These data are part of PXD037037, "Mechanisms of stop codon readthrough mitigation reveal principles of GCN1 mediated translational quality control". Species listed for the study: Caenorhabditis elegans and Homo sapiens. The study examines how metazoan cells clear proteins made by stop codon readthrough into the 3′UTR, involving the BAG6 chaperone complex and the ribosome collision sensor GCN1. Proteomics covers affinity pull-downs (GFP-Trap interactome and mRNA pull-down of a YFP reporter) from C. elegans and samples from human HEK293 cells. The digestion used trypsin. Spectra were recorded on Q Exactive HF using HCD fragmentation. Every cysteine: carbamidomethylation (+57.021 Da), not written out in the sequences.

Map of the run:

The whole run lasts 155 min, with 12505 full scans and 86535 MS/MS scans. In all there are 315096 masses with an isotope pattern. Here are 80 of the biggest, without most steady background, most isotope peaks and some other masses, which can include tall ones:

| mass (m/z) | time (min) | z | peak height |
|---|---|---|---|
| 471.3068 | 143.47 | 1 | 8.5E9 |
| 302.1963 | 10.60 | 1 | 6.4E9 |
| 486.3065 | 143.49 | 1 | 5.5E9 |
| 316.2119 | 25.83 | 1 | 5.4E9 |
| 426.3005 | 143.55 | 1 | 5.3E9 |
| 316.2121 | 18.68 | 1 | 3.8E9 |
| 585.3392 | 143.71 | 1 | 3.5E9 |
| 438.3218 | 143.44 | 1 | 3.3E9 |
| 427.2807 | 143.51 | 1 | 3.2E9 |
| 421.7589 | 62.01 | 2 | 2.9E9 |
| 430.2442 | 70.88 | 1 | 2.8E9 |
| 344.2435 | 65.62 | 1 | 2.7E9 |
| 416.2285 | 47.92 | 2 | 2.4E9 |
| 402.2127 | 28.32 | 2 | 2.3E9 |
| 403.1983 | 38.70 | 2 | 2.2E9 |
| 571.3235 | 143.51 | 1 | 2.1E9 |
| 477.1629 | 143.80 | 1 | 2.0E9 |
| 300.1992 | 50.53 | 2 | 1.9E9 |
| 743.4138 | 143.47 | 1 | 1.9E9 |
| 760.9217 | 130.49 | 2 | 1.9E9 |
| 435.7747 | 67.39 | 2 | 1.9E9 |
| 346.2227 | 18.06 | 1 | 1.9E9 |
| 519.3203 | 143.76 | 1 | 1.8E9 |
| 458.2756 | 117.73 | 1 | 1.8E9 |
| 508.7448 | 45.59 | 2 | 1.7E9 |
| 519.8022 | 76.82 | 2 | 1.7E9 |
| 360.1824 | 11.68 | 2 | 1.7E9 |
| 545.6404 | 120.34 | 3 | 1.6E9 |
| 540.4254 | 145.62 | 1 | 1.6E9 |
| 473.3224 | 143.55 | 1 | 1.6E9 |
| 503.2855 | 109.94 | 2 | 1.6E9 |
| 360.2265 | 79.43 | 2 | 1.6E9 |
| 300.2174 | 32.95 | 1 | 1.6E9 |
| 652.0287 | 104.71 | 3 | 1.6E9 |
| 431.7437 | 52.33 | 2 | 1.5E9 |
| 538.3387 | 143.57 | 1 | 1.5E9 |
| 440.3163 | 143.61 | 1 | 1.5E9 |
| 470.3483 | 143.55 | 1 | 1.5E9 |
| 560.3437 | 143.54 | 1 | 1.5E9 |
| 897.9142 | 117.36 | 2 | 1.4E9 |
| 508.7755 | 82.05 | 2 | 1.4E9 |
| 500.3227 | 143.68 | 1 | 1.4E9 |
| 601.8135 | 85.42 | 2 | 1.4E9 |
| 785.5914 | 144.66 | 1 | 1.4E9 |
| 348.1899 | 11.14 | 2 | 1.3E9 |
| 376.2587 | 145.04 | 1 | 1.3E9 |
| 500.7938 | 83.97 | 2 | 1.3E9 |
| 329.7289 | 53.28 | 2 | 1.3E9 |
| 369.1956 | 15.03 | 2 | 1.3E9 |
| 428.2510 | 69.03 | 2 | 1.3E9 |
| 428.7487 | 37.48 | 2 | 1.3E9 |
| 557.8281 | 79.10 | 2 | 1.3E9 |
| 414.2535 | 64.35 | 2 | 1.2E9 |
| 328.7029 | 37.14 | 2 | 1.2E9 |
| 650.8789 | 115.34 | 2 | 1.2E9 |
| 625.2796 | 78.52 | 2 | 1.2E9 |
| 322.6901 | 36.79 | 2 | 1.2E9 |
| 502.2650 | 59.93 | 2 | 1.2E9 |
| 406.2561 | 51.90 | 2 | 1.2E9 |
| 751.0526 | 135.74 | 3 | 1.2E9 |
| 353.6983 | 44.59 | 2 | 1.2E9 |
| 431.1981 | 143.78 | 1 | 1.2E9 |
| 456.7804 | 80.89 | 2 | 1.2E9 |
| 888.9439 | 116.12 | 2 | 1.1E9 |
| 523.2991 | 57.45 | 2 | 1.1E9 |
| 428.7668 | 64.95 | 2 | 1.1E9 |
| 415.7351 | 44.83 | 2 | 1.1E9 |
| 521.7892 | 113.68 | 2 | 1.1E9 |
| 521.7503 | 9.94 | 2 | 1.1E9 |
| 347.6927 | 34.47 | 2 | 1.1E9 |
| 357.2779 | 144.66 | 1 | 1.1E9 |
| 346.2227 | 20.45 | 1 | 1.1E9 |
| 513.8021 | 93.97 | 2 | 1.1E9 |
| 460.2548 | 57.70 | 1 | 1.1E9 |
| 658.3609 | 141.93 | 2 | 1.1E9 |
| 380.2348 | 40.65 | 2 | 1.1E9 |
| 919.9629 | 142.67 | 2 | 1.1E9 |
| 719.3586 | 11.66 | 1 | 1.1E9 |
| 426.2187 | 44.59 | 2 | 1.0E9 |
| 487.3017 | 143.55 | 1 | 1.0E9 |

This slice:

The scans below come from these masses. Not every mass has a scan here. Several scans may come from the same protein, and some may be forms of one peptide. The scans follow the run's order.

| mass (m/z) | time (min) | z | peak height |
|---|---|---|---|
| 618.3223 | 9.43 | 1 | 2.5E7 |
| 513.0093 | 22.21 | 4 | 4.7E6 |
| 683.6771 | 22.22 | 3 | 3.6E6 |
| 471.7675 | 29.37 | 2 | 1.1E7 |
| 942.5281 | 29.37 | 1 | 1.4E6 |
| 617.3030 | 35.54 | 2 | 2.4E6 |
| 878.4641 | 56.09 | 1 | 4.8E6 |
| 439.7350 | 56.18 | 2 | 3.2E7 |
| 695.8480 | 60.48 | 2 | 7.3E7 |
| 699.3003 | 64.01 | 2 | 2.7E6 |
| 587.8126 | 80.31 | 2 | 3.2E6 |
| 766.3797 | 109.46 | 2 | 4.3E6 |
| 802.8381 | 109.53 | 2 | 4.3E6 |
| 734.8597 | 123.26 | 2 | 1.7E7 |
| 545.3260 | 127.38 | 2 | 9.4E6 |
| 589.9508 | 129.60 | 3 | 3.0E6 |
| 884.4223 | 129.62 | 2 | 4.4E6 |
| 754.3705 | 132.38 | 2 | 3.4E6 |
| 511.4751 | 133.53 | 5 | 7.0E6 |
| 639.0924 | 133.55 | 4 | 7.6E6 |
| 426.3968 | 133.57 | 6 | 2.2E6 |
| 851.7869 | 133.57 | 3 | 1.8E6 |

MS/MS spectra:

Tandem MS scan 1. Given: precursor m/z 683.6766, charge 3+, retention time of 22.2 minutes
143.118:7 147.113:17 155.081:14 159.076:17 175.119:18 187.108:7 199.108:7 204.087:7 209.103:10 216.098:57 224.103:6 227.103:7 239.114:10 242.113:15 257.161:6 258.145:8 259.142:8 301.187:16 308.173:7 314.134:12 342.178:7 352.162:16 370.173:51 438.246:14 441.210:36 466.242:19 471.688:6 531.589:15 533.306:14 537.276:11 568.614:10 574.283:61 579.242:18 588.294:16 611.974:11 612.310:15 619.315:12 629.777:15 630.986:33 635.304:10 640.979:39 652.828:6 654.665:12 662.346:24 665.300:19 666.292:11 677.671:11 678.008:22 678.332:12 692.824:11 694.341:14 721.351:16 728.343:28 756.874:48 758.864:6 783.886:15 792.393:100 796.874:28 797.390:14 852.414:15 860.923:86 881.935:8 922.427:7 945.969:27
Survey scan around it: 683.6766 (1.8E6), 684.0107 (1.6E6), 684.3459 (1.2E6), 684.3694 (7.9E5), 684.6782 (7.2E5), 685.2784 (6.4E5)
ID: SAGLHAAHERELDETREK (near certain)
Assignments: 792.393 = y13++ | 860.923 = y14++ | 216.098 = b3 | 756.874 = y12++ | 630.986 = y16+++ | 945.969 = y16++ | 662.346 = y5 | 678.008 = prec-NH3+++ | 466.242 = b5 | 147.113 = y1 | 159.076 = b2 | 721.351 = y11++ | 852.414 = y14-NH3++ | 783.886 = y13-NH3++ | 533.306 = y4 | 438.246 = a5 | 694.341 = b13++ | 654.665 = y17+++ | 537.276 = b6 | 677.671 = prec-H2O+++ | 209.103 = int. HA | 258.145 = y2-H2O | 308.173 = int. GLH | 758.864 = b14++ | 652.828 = y10++

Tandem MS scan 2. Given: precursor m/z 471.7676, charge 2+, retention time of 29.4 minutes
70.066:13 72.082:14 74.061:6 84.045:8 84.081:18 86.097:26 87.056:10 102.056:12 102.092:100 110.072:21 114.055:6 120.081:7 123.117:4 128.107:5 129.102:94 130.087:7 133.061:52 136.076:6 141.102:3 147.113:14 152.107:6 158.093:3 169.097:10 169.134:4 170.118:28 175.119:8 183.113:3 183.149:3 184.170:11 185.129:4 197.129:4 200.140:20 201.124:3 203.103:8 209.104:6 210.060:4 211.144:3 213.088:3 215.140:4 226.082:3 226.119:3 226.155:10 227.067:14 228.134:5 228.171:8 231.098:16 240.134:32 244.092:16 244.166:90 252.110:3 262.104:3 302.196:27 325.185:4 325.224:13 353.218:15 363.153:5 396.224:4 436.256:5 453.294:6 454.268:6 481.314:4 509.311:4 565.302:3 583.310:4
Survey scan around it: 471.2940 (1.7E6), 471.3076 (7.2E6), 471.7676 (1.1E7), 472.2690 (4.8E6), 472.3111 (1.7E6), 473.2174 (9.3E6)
ID: VKPAAITEN (very likely)
Assignments: 133.061 = y1 | 86.097 = immonium L/I | 84.081 = immonium K-NH3 | 244.092 = y2-H2O | 72.082 = immonium V | 70.066 = immonium P | 325.224 = b3 | 102.056 = immonium E | 87.056 = immonium N | 228.171 = b2 | 84.045 = immonium E-H2O | 74.061 = immonium T | 363.153 = y3 | 262.104 = y2 | 211.144 = b2-NH3

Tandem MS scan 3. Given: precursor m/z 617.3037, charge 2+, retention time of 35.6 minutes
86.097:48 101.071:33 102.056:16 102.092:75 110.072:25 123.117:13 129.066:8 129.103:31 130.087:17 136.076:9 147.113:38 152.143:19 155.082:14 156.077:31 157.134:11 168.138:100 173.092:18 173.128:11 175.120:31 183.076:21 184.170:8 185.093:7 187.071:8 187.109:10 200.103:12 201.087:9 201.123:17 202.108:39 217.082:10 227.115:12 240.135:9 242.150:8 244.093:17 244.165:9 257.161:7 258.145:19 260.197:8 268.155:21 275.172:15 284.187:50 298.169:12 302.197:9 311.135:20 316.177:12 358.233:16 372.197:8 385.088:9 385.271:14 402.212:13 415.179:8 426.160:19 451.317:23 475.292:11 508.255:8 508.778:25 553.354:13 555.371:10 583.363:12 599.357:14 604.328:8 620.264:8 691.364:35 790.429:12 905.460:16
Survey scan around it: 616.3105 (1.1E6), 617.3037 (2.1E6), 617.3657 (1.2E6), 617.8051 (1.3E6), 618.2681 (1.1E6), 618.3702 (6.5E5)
ID: EAQDVSESLQK (near certain)
Assignments: 86.097 = immonium L/I | 147.113 = y1 | 691.364 = y6 | 101.071 = immonium Q | 129.103 = y1-H2O | 183.076 = b2-H2O | 311.135 = b3-H2O | 426.160 = b4-H2O | 258.145 = y2-NH3 | 173.092 = a2 | 130.087 = y1-NH3 | 905.460 = y8 | 102.056 = a1 | 275.172 = y2 | 790.429 = y7 | 475.292 = y4 | 201.087 = b2 | 508.255 = y9-H2O++ | 604.328 = y5 | 257.161 = y2-H2O

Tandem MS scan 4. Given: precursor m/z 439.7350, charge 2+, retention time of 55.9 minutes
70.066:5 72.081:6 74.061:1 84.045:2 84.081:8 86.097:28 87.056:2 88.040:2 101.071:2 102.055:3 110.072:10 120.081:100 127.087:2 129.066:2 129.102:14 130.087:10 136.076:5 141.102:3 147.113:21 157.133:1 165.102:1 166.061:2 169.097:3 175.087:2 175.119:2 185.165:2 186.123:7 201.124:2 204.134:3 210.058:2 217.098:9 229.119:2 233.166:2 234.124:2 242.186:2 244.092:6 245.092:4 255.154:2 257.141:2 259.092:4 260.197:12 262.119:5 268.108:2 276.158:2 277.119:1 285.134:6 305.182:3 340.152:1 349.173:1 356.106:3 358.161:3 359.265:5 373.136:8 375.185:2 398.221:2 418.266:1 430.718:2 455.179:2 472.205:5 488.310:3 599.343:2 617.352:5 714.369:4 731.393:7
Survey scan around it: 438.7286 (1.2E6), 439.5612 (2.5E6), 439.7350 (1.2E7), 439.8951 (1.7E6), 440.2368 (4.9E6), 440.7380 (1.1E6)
ID: FNEEVLK (near certain)
Assignments: 120.081 = immonium F | 86.097 = immonium L/I | 147.113 = y1 | 129.102 = y1-H2O | 260.197 = y2 | 130.087 = y1-NH3 | 373.136 = int. NEE | 84.081 = immonium K-NH3 | 731.393 = y6 | 72.081 = immonium V | 244.092 = int. NE | 617.352 = y5 | 359.265 = y3 | 472.205 = int. NEEV | 262.119 = b2 | 714.369 = y6-NH3 | 245.092 = b2-NH3 | 259.092 = int. EE | 102.055 = immonium E | 488.310 = y4 | 358.161 = int. EEV | 84.045 = immonium E-H2O | 87.056 = immonium N | 242.186 = y2-H2O | 599.343 = y5-H2O | 229.119 = int. EV | 234.124 = a2 | 201.124 = int. EV-CO | 340.152 = int. EEV-H2O

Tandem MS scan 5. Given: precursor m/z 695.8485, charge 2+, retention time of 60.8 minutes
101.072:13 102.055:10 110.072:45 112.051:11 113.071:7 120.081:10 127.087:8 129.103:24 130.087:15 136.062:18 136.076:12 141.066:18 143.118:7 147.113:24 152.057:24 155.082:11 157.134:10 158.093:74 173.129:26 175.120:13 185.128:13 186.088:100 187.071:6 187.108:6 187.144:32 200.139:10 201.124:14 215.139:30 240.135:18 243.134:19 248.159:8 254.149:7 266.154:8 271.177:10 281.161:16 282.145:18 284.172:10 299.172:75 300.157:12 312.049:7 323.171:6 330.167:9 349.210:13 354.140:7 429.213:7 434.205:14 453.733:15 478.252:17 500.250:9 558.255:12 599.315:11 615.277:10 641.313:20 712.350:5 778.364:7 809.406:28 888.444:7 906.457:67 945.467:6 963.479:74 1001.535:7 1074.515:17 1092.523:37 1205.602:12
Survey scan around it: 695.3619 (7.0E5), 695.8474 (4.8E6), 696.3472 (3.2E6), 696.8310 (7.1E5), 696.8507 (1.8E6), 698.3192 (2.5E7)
ID: NALEGPPAYETTK (near certain)
Assignments: 186.088 = b2 | 299.172 = b3 | 158.093 = a2 | 963.479 = y9 | 906.457 = y8 | 1092.523 = y10 | 215.139 = int. LE-CO | 809.406 = y7 | 147.113 = y1 | 129.103 = y1-H2O | 641.313 = y5 | 243.134 = int. LE | 282.145 = b3-NH3 | 1074.515 = y10-H2O | 478.252 = y4 | 281.161 = b3-H2O | 453.733 = y8++ | 130.087 = y1-NH3 | 349.210 = y3 | 185.128 = int. AL | 1205.602 = y11 | 300.157 = int. LEG | 136.076 = immonium Y | 558.255 = int. PPAYE | 155.082 = int. GP | 271.177 = a3 | 102.055 = immonium E | 157.134 = int. AL-CO | 127.087 = int. GP-CO | 248.159 = y2 | 888.444 = y8-H2O | 429.213 = int. PPAY | 187.071 = int. EG | 323.171 = int. GPPA | 945.467 = y9-H2O | 712.350 = y6

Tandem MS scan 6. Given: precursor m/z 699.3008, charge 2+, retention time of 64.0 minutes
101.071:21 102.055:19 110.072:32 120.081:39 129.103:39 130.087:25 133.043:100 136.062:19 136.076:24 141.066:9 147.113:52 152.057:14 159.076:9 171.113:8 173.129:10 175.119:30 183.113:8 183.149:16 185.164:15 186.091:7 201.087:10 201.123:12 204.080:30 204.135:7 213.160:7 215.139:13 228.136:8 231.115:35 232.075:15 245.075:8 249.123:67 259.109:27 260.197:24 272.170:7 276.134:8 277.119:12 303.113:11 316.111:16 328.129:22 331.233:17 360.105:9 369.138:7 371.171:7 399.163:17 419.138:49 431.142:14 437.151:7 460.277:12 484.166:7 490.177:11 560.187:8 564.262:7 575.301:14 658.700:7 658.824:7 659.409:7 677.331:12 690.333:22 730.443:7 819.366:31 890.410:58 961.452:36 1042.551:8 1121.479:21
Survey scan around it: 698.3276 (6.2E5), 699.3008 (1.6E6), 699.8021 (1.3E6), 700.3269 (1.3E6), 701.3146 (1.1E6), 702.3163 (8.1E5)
ID: EFCAAEDDEALK (near certain)
Assignments: 133.043 = immonium C(cam) | 249.123 = a2 | 890.410 = y8 | 147.113 = y1 | 419.138 = b3-H2O | 120.081 = immonium F | 129.103 = y1-H2O | 961.452 = y9 | 819.366 = y7 | 204.080 = int. CA-CO | 259.109 = b2-H2O | 130.087 = y1-NH3 | 260.197 = y2 | 690.333 = y6 | 1121.479 = y10 | 102.055 = a1 | 331.233 = y3 | 232.075 = int. CA | 575.301 = y5 | 431.142 = int. AEDD | 460.277 = y4 | 277.119 = b2 | 303.113 = int. CAA | 490.177 = b4-H2O | 201.087 = int. AE | 360.105 = int. EDD | 245.075 = int. ED | 437.151 = b3

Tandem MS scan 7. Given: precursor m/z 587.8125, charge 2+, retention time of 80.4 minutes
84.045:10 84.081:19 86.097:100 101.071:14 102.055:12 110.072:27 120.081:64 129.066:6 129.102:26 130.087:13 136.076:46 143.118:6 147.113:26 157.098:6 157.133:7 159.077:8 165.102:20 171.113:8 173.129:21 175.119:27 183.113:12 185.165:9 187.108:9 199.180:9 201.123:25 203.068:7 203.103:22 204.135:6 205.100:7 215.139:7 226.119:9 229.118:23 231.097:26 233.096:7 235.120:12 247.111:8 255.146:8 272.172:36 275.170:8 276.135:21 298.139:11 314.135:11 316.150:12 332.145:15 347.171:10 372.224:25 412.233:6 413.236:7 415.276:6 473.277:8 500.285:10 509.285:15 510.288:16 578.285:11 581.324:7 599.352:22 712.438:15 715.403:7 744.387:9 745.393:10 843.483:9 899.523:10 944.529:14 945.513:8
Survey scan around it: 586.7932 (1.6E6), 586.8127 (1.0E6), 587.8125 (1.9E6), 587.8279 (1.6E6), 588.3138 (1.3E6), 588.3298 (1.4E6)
ID: TETMIVVEPR (near certain)
Assignments: 86.097 = immonium L/I | 272.172 = y2 | 175.119 = y1 | 231.097 = b2 | 599.352 = y5 | 203.103 = a2 | 712.438 = y6 | 332.145 = b3 | 944.529 = y8 | 102.055 = immonium E | 314.135 = b3-H2O | 84.045 = immonium E-H2O | 500.285 = y4 | 843.483 = y7 | 255.146 = y2-NH3 | 413.236 = y7-H2O++

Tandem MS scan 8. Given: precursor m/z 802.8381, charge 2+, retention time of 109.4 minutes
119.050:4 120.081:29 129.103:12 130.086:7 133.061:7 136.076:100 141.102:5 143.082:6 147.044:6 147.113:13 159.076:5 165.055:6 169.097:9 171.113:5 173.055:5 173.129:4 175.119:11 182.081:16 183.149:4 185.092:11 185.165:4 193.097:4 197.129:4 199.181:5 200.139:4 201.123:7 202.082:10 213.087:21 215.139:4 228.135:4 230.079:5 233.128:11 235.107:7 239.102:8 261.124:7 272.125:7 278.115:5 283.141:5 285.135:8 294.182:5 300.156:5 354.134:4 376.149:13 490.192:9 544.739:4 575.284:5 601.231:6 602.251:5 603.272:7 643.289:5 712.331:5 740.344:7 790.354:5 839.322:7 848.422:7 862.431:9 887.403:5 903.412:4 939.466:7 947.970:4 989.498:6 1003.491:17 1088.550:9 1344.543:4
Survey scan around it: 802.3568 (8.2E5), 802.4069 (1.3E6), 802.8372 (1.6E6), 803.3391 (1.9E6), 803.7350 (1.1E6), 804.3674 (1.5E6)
ID: YPDYNIHFSNDGY (near certain)
Assignments: 136.076 = immonium Y | 120.081 = immonium F | 182.081 = y1 | 376.149 = b3 | 233.128 = a2 | 490.192 = int. PDYN | 239.102 = y2 | 261.124 = b2 | 839.322 = y7 | 1344.543 = y11 | 354.134 = y3 | 903.412 = b7

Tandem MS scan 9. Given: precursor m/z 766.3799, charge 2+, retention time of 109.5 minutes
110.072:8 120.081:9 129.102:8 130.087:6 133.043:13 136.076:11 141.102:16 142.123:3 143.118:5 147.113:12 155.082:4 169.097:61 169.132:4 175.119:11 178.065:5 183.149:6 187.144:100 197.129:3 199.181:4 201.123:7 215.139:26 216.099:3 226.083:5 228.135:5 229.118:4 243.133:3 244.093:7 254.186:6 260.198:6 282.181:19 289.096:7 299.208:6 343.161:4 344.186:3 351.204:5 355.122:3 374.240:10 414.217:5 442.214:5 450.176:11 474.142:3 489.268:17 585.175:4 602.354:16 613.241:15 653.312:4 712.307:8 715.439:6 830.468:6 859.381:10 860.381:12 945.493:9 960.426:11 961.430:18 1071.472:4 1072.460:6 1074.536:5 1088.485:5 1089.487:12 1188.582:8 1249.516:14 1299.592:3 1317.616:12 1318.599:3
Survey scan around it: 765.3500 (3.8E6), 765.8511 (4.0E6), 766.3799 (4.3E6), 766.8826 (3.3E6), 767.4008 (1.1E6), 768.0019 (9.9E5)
ID: TIENEDDIIDNLK (near certain)
Assignments: 187.144 = a2 | 215.139 = b2 | 489.268 = y4 | 602.354 = y5 | 1317.616 = y11 | 147.113 = y1 | 374.240 = y3 | 945.493 = y8 | 129.102 = y1-H2O | 1188.582 = y10 | 130.087 = y1-NH3 | 715.439 = y6 | 260.198 = y2 | 830.468 = y7 | 1074.536 = y9 | 343.161 = int. IDN | 197.129 = b2-H2O | 344.186 = b3

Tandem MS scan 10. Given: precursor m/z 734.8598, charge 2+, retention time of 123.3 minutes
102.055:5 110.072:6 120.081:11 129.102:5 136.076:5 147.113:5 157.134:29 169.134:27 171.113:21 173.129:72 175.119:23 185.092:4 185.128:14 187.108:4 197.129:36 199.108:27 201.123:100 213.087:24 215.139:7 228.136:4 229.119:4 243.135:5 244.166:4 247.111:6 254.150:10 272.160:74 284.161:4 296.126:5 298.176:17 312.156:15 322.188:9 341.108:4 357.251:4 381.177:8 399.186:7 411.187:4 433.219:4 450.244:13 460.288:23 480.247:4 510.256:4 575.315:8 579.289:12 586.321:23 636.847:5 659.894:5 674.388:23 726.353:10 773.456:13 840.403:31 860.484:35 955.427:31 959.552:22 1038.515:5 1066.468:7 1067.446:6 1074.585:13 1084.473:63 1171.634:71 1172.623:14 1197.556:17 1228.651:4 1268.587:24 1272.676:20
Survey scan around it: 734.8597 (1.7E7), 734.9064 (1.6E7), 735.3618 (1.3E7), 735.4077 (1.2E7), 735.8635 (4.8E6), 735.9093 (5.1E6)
ID: SLAIEDNFEQFR (near certain)
Assignments: 201.123 = b2 | 272.160 = b3 | 173.129 = a2 | 1084.473 = y8 | 955.427 = y7 | 840.403 = y6 | 157.134 = int. LA-CO | 1268.587 = y10 | 175.119 = y1 | 1197.556 = y9 | 185.128 = int. LA | 450.244 = y3 | 579.289 = y4 | 120.081 = immonium F | 254.150 = b3-H2O | 726.353 = y5 | 322.188 = y2 | 1066.468 = y8-H2O | 215.139 = int. IE-CO | 1067.446 = y8-NH3 | 243.135 = int. IE | 102.055 = immonium E | 433.219 = y3-NH3 | 244.166 = a3

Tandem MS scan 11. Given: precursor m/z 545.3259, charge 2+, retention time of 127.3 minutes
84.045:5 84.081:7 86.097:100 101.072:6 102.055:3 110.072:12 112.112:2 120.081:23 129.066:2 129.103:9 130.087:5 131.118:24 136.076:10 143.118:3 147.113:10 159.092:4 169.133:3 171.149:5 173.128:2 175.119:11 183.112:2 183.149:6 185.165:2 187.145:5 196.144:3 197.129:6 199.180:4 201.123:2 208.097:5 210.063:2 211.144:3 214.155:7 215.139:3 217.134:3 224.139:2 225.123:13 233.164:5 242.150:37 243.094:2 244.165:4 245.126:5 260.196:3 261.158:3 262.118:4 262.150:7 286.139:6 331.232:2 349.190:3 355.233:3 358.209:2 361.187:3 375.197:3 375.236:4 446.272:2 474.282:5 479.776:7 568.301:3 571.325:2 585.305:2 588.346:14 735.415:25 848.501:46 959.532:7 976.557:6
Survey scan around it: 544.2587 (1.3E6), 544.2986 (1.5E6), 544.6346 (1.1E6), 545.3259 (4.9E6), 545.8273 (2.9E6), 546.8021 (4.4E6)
ID: IQLFNVISR (near certain)
Assignments: 86.097 = immonium L/I | 848.501 = y7 | 242.150 = b2 | 735.415 = y6 | 120.081 = immonium F | 588.346 = y5 | 225.123 = b2-NH3 | 175.119 = y1 | 959.532 = y8-NH3 | 479.776 = y8-H2O++ | 214.155 = a2 | 262.150 = y2 | 101.072 = immonium Q | 976.557 = y8 | 233.164 = int. LF-CO | 245.126 = y2-NH3 | 84.045 = immonium Q-NH3 | 375.236 = y3 | 262.118 = int. FN | 355.233 = b3 | 361.187 = int. FNV | 261.158 = int. LF | 571.325 = y5-NH3 | 201.123 = int. IS | 358.209 = y3-NH3 | 173.128 = int. IS-CO | 183.112 = int. IS-H2O | 224.139 = b2-H2O

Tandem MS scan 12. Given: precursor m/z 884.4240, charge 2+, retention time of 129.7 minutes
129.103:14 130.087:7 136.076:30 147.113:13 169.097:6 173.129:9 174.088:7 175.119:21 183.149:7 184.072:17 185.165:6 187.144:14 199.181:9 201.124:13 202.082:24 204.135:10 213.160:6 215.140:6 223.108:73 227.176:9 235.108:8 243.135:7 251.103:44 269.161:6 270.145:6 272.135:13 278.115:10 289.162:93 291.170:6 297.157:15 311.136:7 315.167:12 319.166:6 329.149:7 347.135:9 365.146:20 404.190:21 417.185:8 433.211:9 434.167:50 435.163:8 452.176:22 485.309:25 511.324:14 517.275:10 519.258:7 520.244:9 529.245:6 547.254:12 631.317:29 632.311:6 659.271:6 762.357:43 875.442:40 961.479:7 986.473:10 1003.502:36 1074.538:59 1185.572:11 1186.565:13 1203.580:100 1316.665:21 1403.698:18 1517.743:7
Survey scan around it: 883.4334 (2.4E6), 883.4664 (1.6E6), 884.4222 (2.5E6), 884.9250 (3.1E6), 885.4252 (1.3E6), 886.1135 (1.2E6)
ID: SYNSIEAQLMNIDNR (near certain)
Assignments: 1203.580 = y10 | 289.162 = y2 | 223.108 = a2 | 1074.538 = y9 | 434.167 = b4-H2O | 251.103 = b2 | 762.357 = y6 | 875.442 = y7 | 1003.502 = y8 | 136.076 = immonium Y | 631.317 = y5 | 202.082 = int. NS | 452.176 = b4 | 175.119 = y1 | 404.190 = y3 | 1316.665 = y11 | 365.146 = b3 | 1403.698 = y12 | 184.072 = int. NS-H2O | 297.157 = int. NSI-H2O | 201.124 = int. SI | 1186.565 = y10-H2O isotope | 272.135 = y2-NH3 | 315.167 = int. NSI | 547.254 = b5-H2O | 1185.572 = y10-H2O | 278.115 = int. YN | 517.275 = y4 | 986.473 = y8-NH3 | 347.135 = b3-H2O | 173.129 = int. SI-CO | 1517.743 = y13 | 243.135 = int. IE | 174.088 = int. NS-CO | 215.140 = int. IE-CO

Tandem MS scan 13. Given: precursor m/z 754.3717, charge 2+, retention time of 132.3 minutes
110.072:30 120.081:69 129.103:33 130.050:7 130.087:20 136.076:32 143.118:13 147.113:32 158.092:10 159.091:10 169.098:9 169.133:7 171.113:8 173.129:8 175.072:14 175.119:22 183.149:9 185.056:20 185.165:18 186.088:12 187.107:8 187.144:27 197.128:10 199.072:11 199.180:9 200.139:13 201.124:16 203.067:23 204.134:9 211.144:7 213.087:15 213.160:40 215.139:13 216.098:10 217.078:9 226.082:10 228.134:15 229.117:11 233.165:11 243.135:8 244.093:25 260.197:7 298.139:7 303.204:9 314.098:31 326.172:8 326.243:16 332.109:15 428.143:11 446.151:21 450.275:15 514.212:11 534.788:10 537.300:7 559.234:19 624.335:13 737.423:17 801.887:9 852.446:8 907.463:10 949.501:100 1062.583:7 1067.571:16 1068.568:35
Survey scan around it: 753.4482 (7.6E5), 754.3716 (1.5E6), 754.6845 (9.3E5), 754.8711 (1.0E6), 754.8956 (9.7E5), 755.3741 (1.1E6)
ID: DSENLPDLSSFGVK (near certain)
Assignments: 949.501 = y9 | 120.081 = immonium F | 129.103 = y1-H2O | 147.113 = y1 | 314.098 = b3-H2O | 244.093 = int. EN | 203.067 = b2 | 446.151 = b4 | 130.087 = y1-NH3 | 185.056 = b2-H2O | 559.234 = b5 | 737.423 = y7 | 201.124 = int. LS | 228.134 = int. NL | 450.275 = y4 | 213.087 = int. PD | 332.109 = b3 | 175.072 = a2 | 200.139 = int. NL-CO | 624.335 = y6 | 229.117 = int. DL | 428.143 = b4-H2O | 226.082 = int. EN-H2O | 216.098 = int. EN-CO | 183.149 = int. LP-CO | 303.204 = y3 | 852.446 = y8 | 326.172 = int. LPD | 173.129 = int. LS-CO | 537.300 = y5 | 1062.583 = y10 | 211.144 = int. LP

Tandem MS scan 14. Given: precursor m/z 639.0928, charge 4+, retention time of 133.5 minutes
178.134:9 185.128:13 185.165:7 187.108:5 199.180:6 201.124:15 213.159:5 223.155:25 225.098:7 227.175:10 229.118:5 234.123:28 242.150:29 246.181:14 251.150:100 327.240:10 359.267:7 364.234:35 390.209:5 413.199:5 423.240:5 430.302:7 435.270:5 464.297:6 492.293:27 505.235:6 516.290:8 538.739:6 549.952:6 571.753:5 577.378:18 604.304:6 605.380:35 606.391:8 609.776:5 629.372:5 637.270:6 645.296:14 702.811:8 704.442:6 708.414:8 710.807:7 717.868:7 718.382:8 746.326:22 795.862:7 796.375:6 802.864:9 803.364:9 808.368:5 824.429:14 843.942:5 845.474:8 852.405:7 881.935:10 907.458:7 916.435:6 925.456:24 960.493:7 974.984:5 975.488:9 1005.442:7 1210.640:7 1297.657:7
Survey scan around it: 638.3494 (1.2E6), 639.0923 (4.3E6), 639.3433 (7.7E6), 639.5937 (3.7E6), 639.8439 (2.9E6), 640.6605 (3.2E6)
ID: LHLAGLVSDGGVHSHIDHMFALVK (near certain)
Assignments: 251.150 = b2 | 605.380 = b6 | 364.234 = b3 | 242.150 = int. LAG | 492.293 = b5 | 223.155 = a2 | 925.456 = y17++ | 577.378 = y5 | 201.124 = int. ID-CO | 246.181 = y2 | 824.429 = y15++ | 185.128 = int. LA | 881.935 = y16++ | 975.488 = y18++ isotope | 845.474 = y7 | 708.414 = y6 | 960.493 = y8 | 1297.657 = y11 | 430.302 = y4 | 185.165 = int. LV-CO | 1210.640 = y10 | 359.267 = y3 | 717.868 = y12++ | 225.098 = int. HS | 704.442 = b7 | 916.435 = y17-H2O++ | 549.952 = y15+++ | 464.297 = a5 | 423.240 = y7++ | 187.108 = int. VS | 229.118 = int. ID | 974.984 = y18++ | 213.159 = int. LV | 435.270 = b4

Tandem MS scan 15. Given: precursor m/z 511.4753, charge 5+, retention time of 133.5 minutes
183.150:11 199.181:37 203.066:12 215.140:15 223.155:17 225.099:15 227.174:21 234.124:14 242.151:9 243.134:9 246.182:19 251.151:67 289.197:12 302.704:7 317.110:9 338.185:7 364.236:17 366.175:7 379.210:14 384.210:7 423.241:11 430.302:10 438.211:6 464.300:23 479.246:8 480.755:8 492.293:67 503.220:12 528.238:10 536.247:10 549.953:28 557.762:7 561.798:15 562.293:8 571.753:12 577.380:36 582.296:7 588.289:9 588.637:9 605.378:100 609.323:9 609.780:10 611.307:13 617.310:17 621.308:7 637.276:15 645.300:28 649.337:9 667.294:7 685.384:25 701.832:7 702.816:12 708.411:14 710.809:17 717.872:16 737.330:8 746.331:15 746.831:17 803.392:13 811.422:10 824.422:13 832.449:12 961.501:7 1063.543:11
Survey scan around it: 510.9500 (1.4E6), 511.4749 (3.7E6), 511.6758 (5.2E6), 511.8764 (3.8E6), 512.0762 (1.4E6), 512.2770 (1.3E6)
Same neutral mass as scan 14, in a different charge state and at about the same time. The peaks in common include that scan's y2, y4, y5, y6, y7++, y12++, y15++ and y15+++.
ID: LHLAGLVSDGGVHSHIDHMFALVK (near certain)
Assignments: 605.378 = b6 | 492.293 = b5 | 251.151 = b2 | 577.380 = y5 | 549.953 = y15+++ | 464.300 = a5 | 246.182 = y2 | 364.236 = b3 | 617.310 = y17+++ | 223.155 = a2 | 717.872 = y12++ | 225.099 = int. HS | 379.210 = int. HLAG | 708.411 = y6 | 824.422 = y15++ | 203.066 = int. SD | 423.241 = y7++ | 430.302 = y4 | 588.289 = y16+++ | 649.337 = y11++ | 242.151 = int. LAG | 317.110 = int. SDGG | 480.755 = y8++ | 338.185 = int. SHI | 366.175 = int. HID

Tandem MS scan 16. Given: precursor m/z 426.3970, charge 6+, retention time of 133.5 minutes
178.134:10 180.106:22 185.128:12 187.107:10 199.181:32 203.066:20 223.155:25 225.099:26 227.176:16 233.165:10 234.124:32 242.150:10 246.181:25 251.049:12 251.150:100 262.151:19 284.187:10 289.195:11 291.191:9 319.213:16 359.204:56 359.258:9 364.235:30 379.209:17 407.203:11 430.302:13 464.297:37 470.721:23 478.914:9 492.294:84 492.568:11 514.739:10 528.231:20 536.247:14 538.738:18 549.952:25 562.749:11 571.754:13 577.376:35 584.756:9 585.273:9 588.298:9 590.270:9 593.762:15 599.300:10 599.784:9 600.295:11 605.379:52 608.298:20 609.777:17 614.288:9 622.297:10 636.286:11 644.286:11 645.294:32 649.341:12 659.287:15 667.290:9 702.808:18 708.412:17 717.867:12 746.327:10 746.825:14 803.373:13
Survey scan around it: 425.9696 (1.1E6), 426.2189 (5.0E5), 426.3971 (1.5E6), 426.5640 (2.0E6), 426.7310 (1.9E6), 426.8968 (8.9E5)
Same neutral mass as scan 15, in a different charge state and at about the same time. Recurring here: that scan's y2, y4, y5, y6, y11++, y12++, y15+++ and y16+++.
ID: LHLAGLVSDGGVHSHIDHMFALVK (near certain)
Assignments: 251.150 = b2 | 492.294 = b5 | 605.379 = b6 | 464.297 = a5 | 577.376 = y5 | 364.235 = b3 | 246.181 = y2 | 223.155 = a2 | 549.952 = y15+++ | 379.209 = int. HLAG | 708.412 = y6 | 430.302 = y4 | 717.867 = y12++ | 649.341 = y11++ | 242.150 = int. LAG | 588.298 = y16+++ | 478.914 = y12+++

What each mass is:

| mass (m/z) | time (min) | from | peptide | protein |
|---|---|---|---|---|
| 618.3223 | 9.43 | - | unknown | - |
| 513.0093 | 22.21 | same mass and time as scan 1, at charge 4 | SAGLHAAHERELDETREK | ddn-1 |
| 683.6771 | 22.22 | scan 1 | SAGLHAAHERELDETREK | ddn-1 |
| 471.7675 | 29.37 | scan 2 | VKPAAITEN | ddn-1 |
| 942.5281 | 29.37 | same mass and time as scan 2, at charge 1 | VKPAAITEN | ddn-1 |
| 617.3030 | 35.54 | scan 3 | EAQDVSESLQK | sbt-1 |
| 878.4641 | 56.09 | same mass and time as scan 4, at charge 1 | FNEEVLK | ddn-1 |
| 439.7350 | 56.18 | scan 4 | FNEEVLK | ddn-1 |
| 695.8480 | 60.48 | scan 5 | NALEGPPAYETTK | ddn-1 |
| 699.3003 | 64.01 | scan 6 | EFCAAEDDEALK | Phosphoenolpyruvate synthase (Q22649) |
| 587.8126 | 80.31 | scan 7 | TETMIVVEPR | PQ-loop repeat-containing protein 1 (G5EE99) |
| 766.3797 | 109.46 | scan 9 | TIENEDDIIDNLK | Phosphoenolpyruvate synthase (Q22649) |
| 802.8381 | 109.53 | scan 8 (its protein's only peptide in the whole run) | YPDYNIHFSNDGY | phip-1 (rests on one peptide) |
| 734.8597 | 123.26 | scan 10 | SLAIEDNFEQFR | ddn-1 |
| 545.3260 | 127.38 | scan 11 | IQLFNVISR | ddn-1 |
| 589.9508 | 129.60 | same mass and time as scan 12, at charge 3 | SYNSIEAQLMNIDNR | ddn-1 |
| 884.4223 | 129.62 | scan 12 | SYNSIEAQLMNIDNR | ddn-1 |
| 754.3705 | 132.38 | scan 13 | DSENLPDLSSFGVK | sbt-1 |
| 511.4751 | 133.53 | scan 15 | LHLAGLVSDGGVHSHIDHMFALVK | ipgm-1 |
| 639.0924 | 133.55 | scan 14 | LHLAGLVSDGGVHSHIDHMFALVK | ipgm-1 |
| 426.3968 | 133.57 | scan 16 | LHLAGLVSDGGVHSHIDHMFALVK | ipgm-1 |
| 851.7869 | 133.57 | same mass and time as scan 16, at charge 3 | LHLAGLVSDGGVHSHIDHMFALVK | ipgm-1 |

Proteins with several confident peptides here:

- Scans 1, 2, 4, 5, 10, 11 and 12: 7 peptides of Protein containing ALS2cr12 (ALS2CR12) signature (ddn-1, Q95Q93). These scans cover residues 31-48, 154-160, 211-222, 238-252, 350-358, 380-392 and 394-402 of its 402 residues.
- Scans 3 and 13: 2 peptides of Neuroendocrine protein 7B2 (sbt-1, Q9XTY3). These scans cover residues 42-55 and 140-150 of its 211 residues.
- Scans 6 and 9: 2 peptides of Phosphoenolpyruvate synthase (CELE_T21C9.6, Q22649). These scans cover residues 921-932 and 990-1002 of its 1235 residues.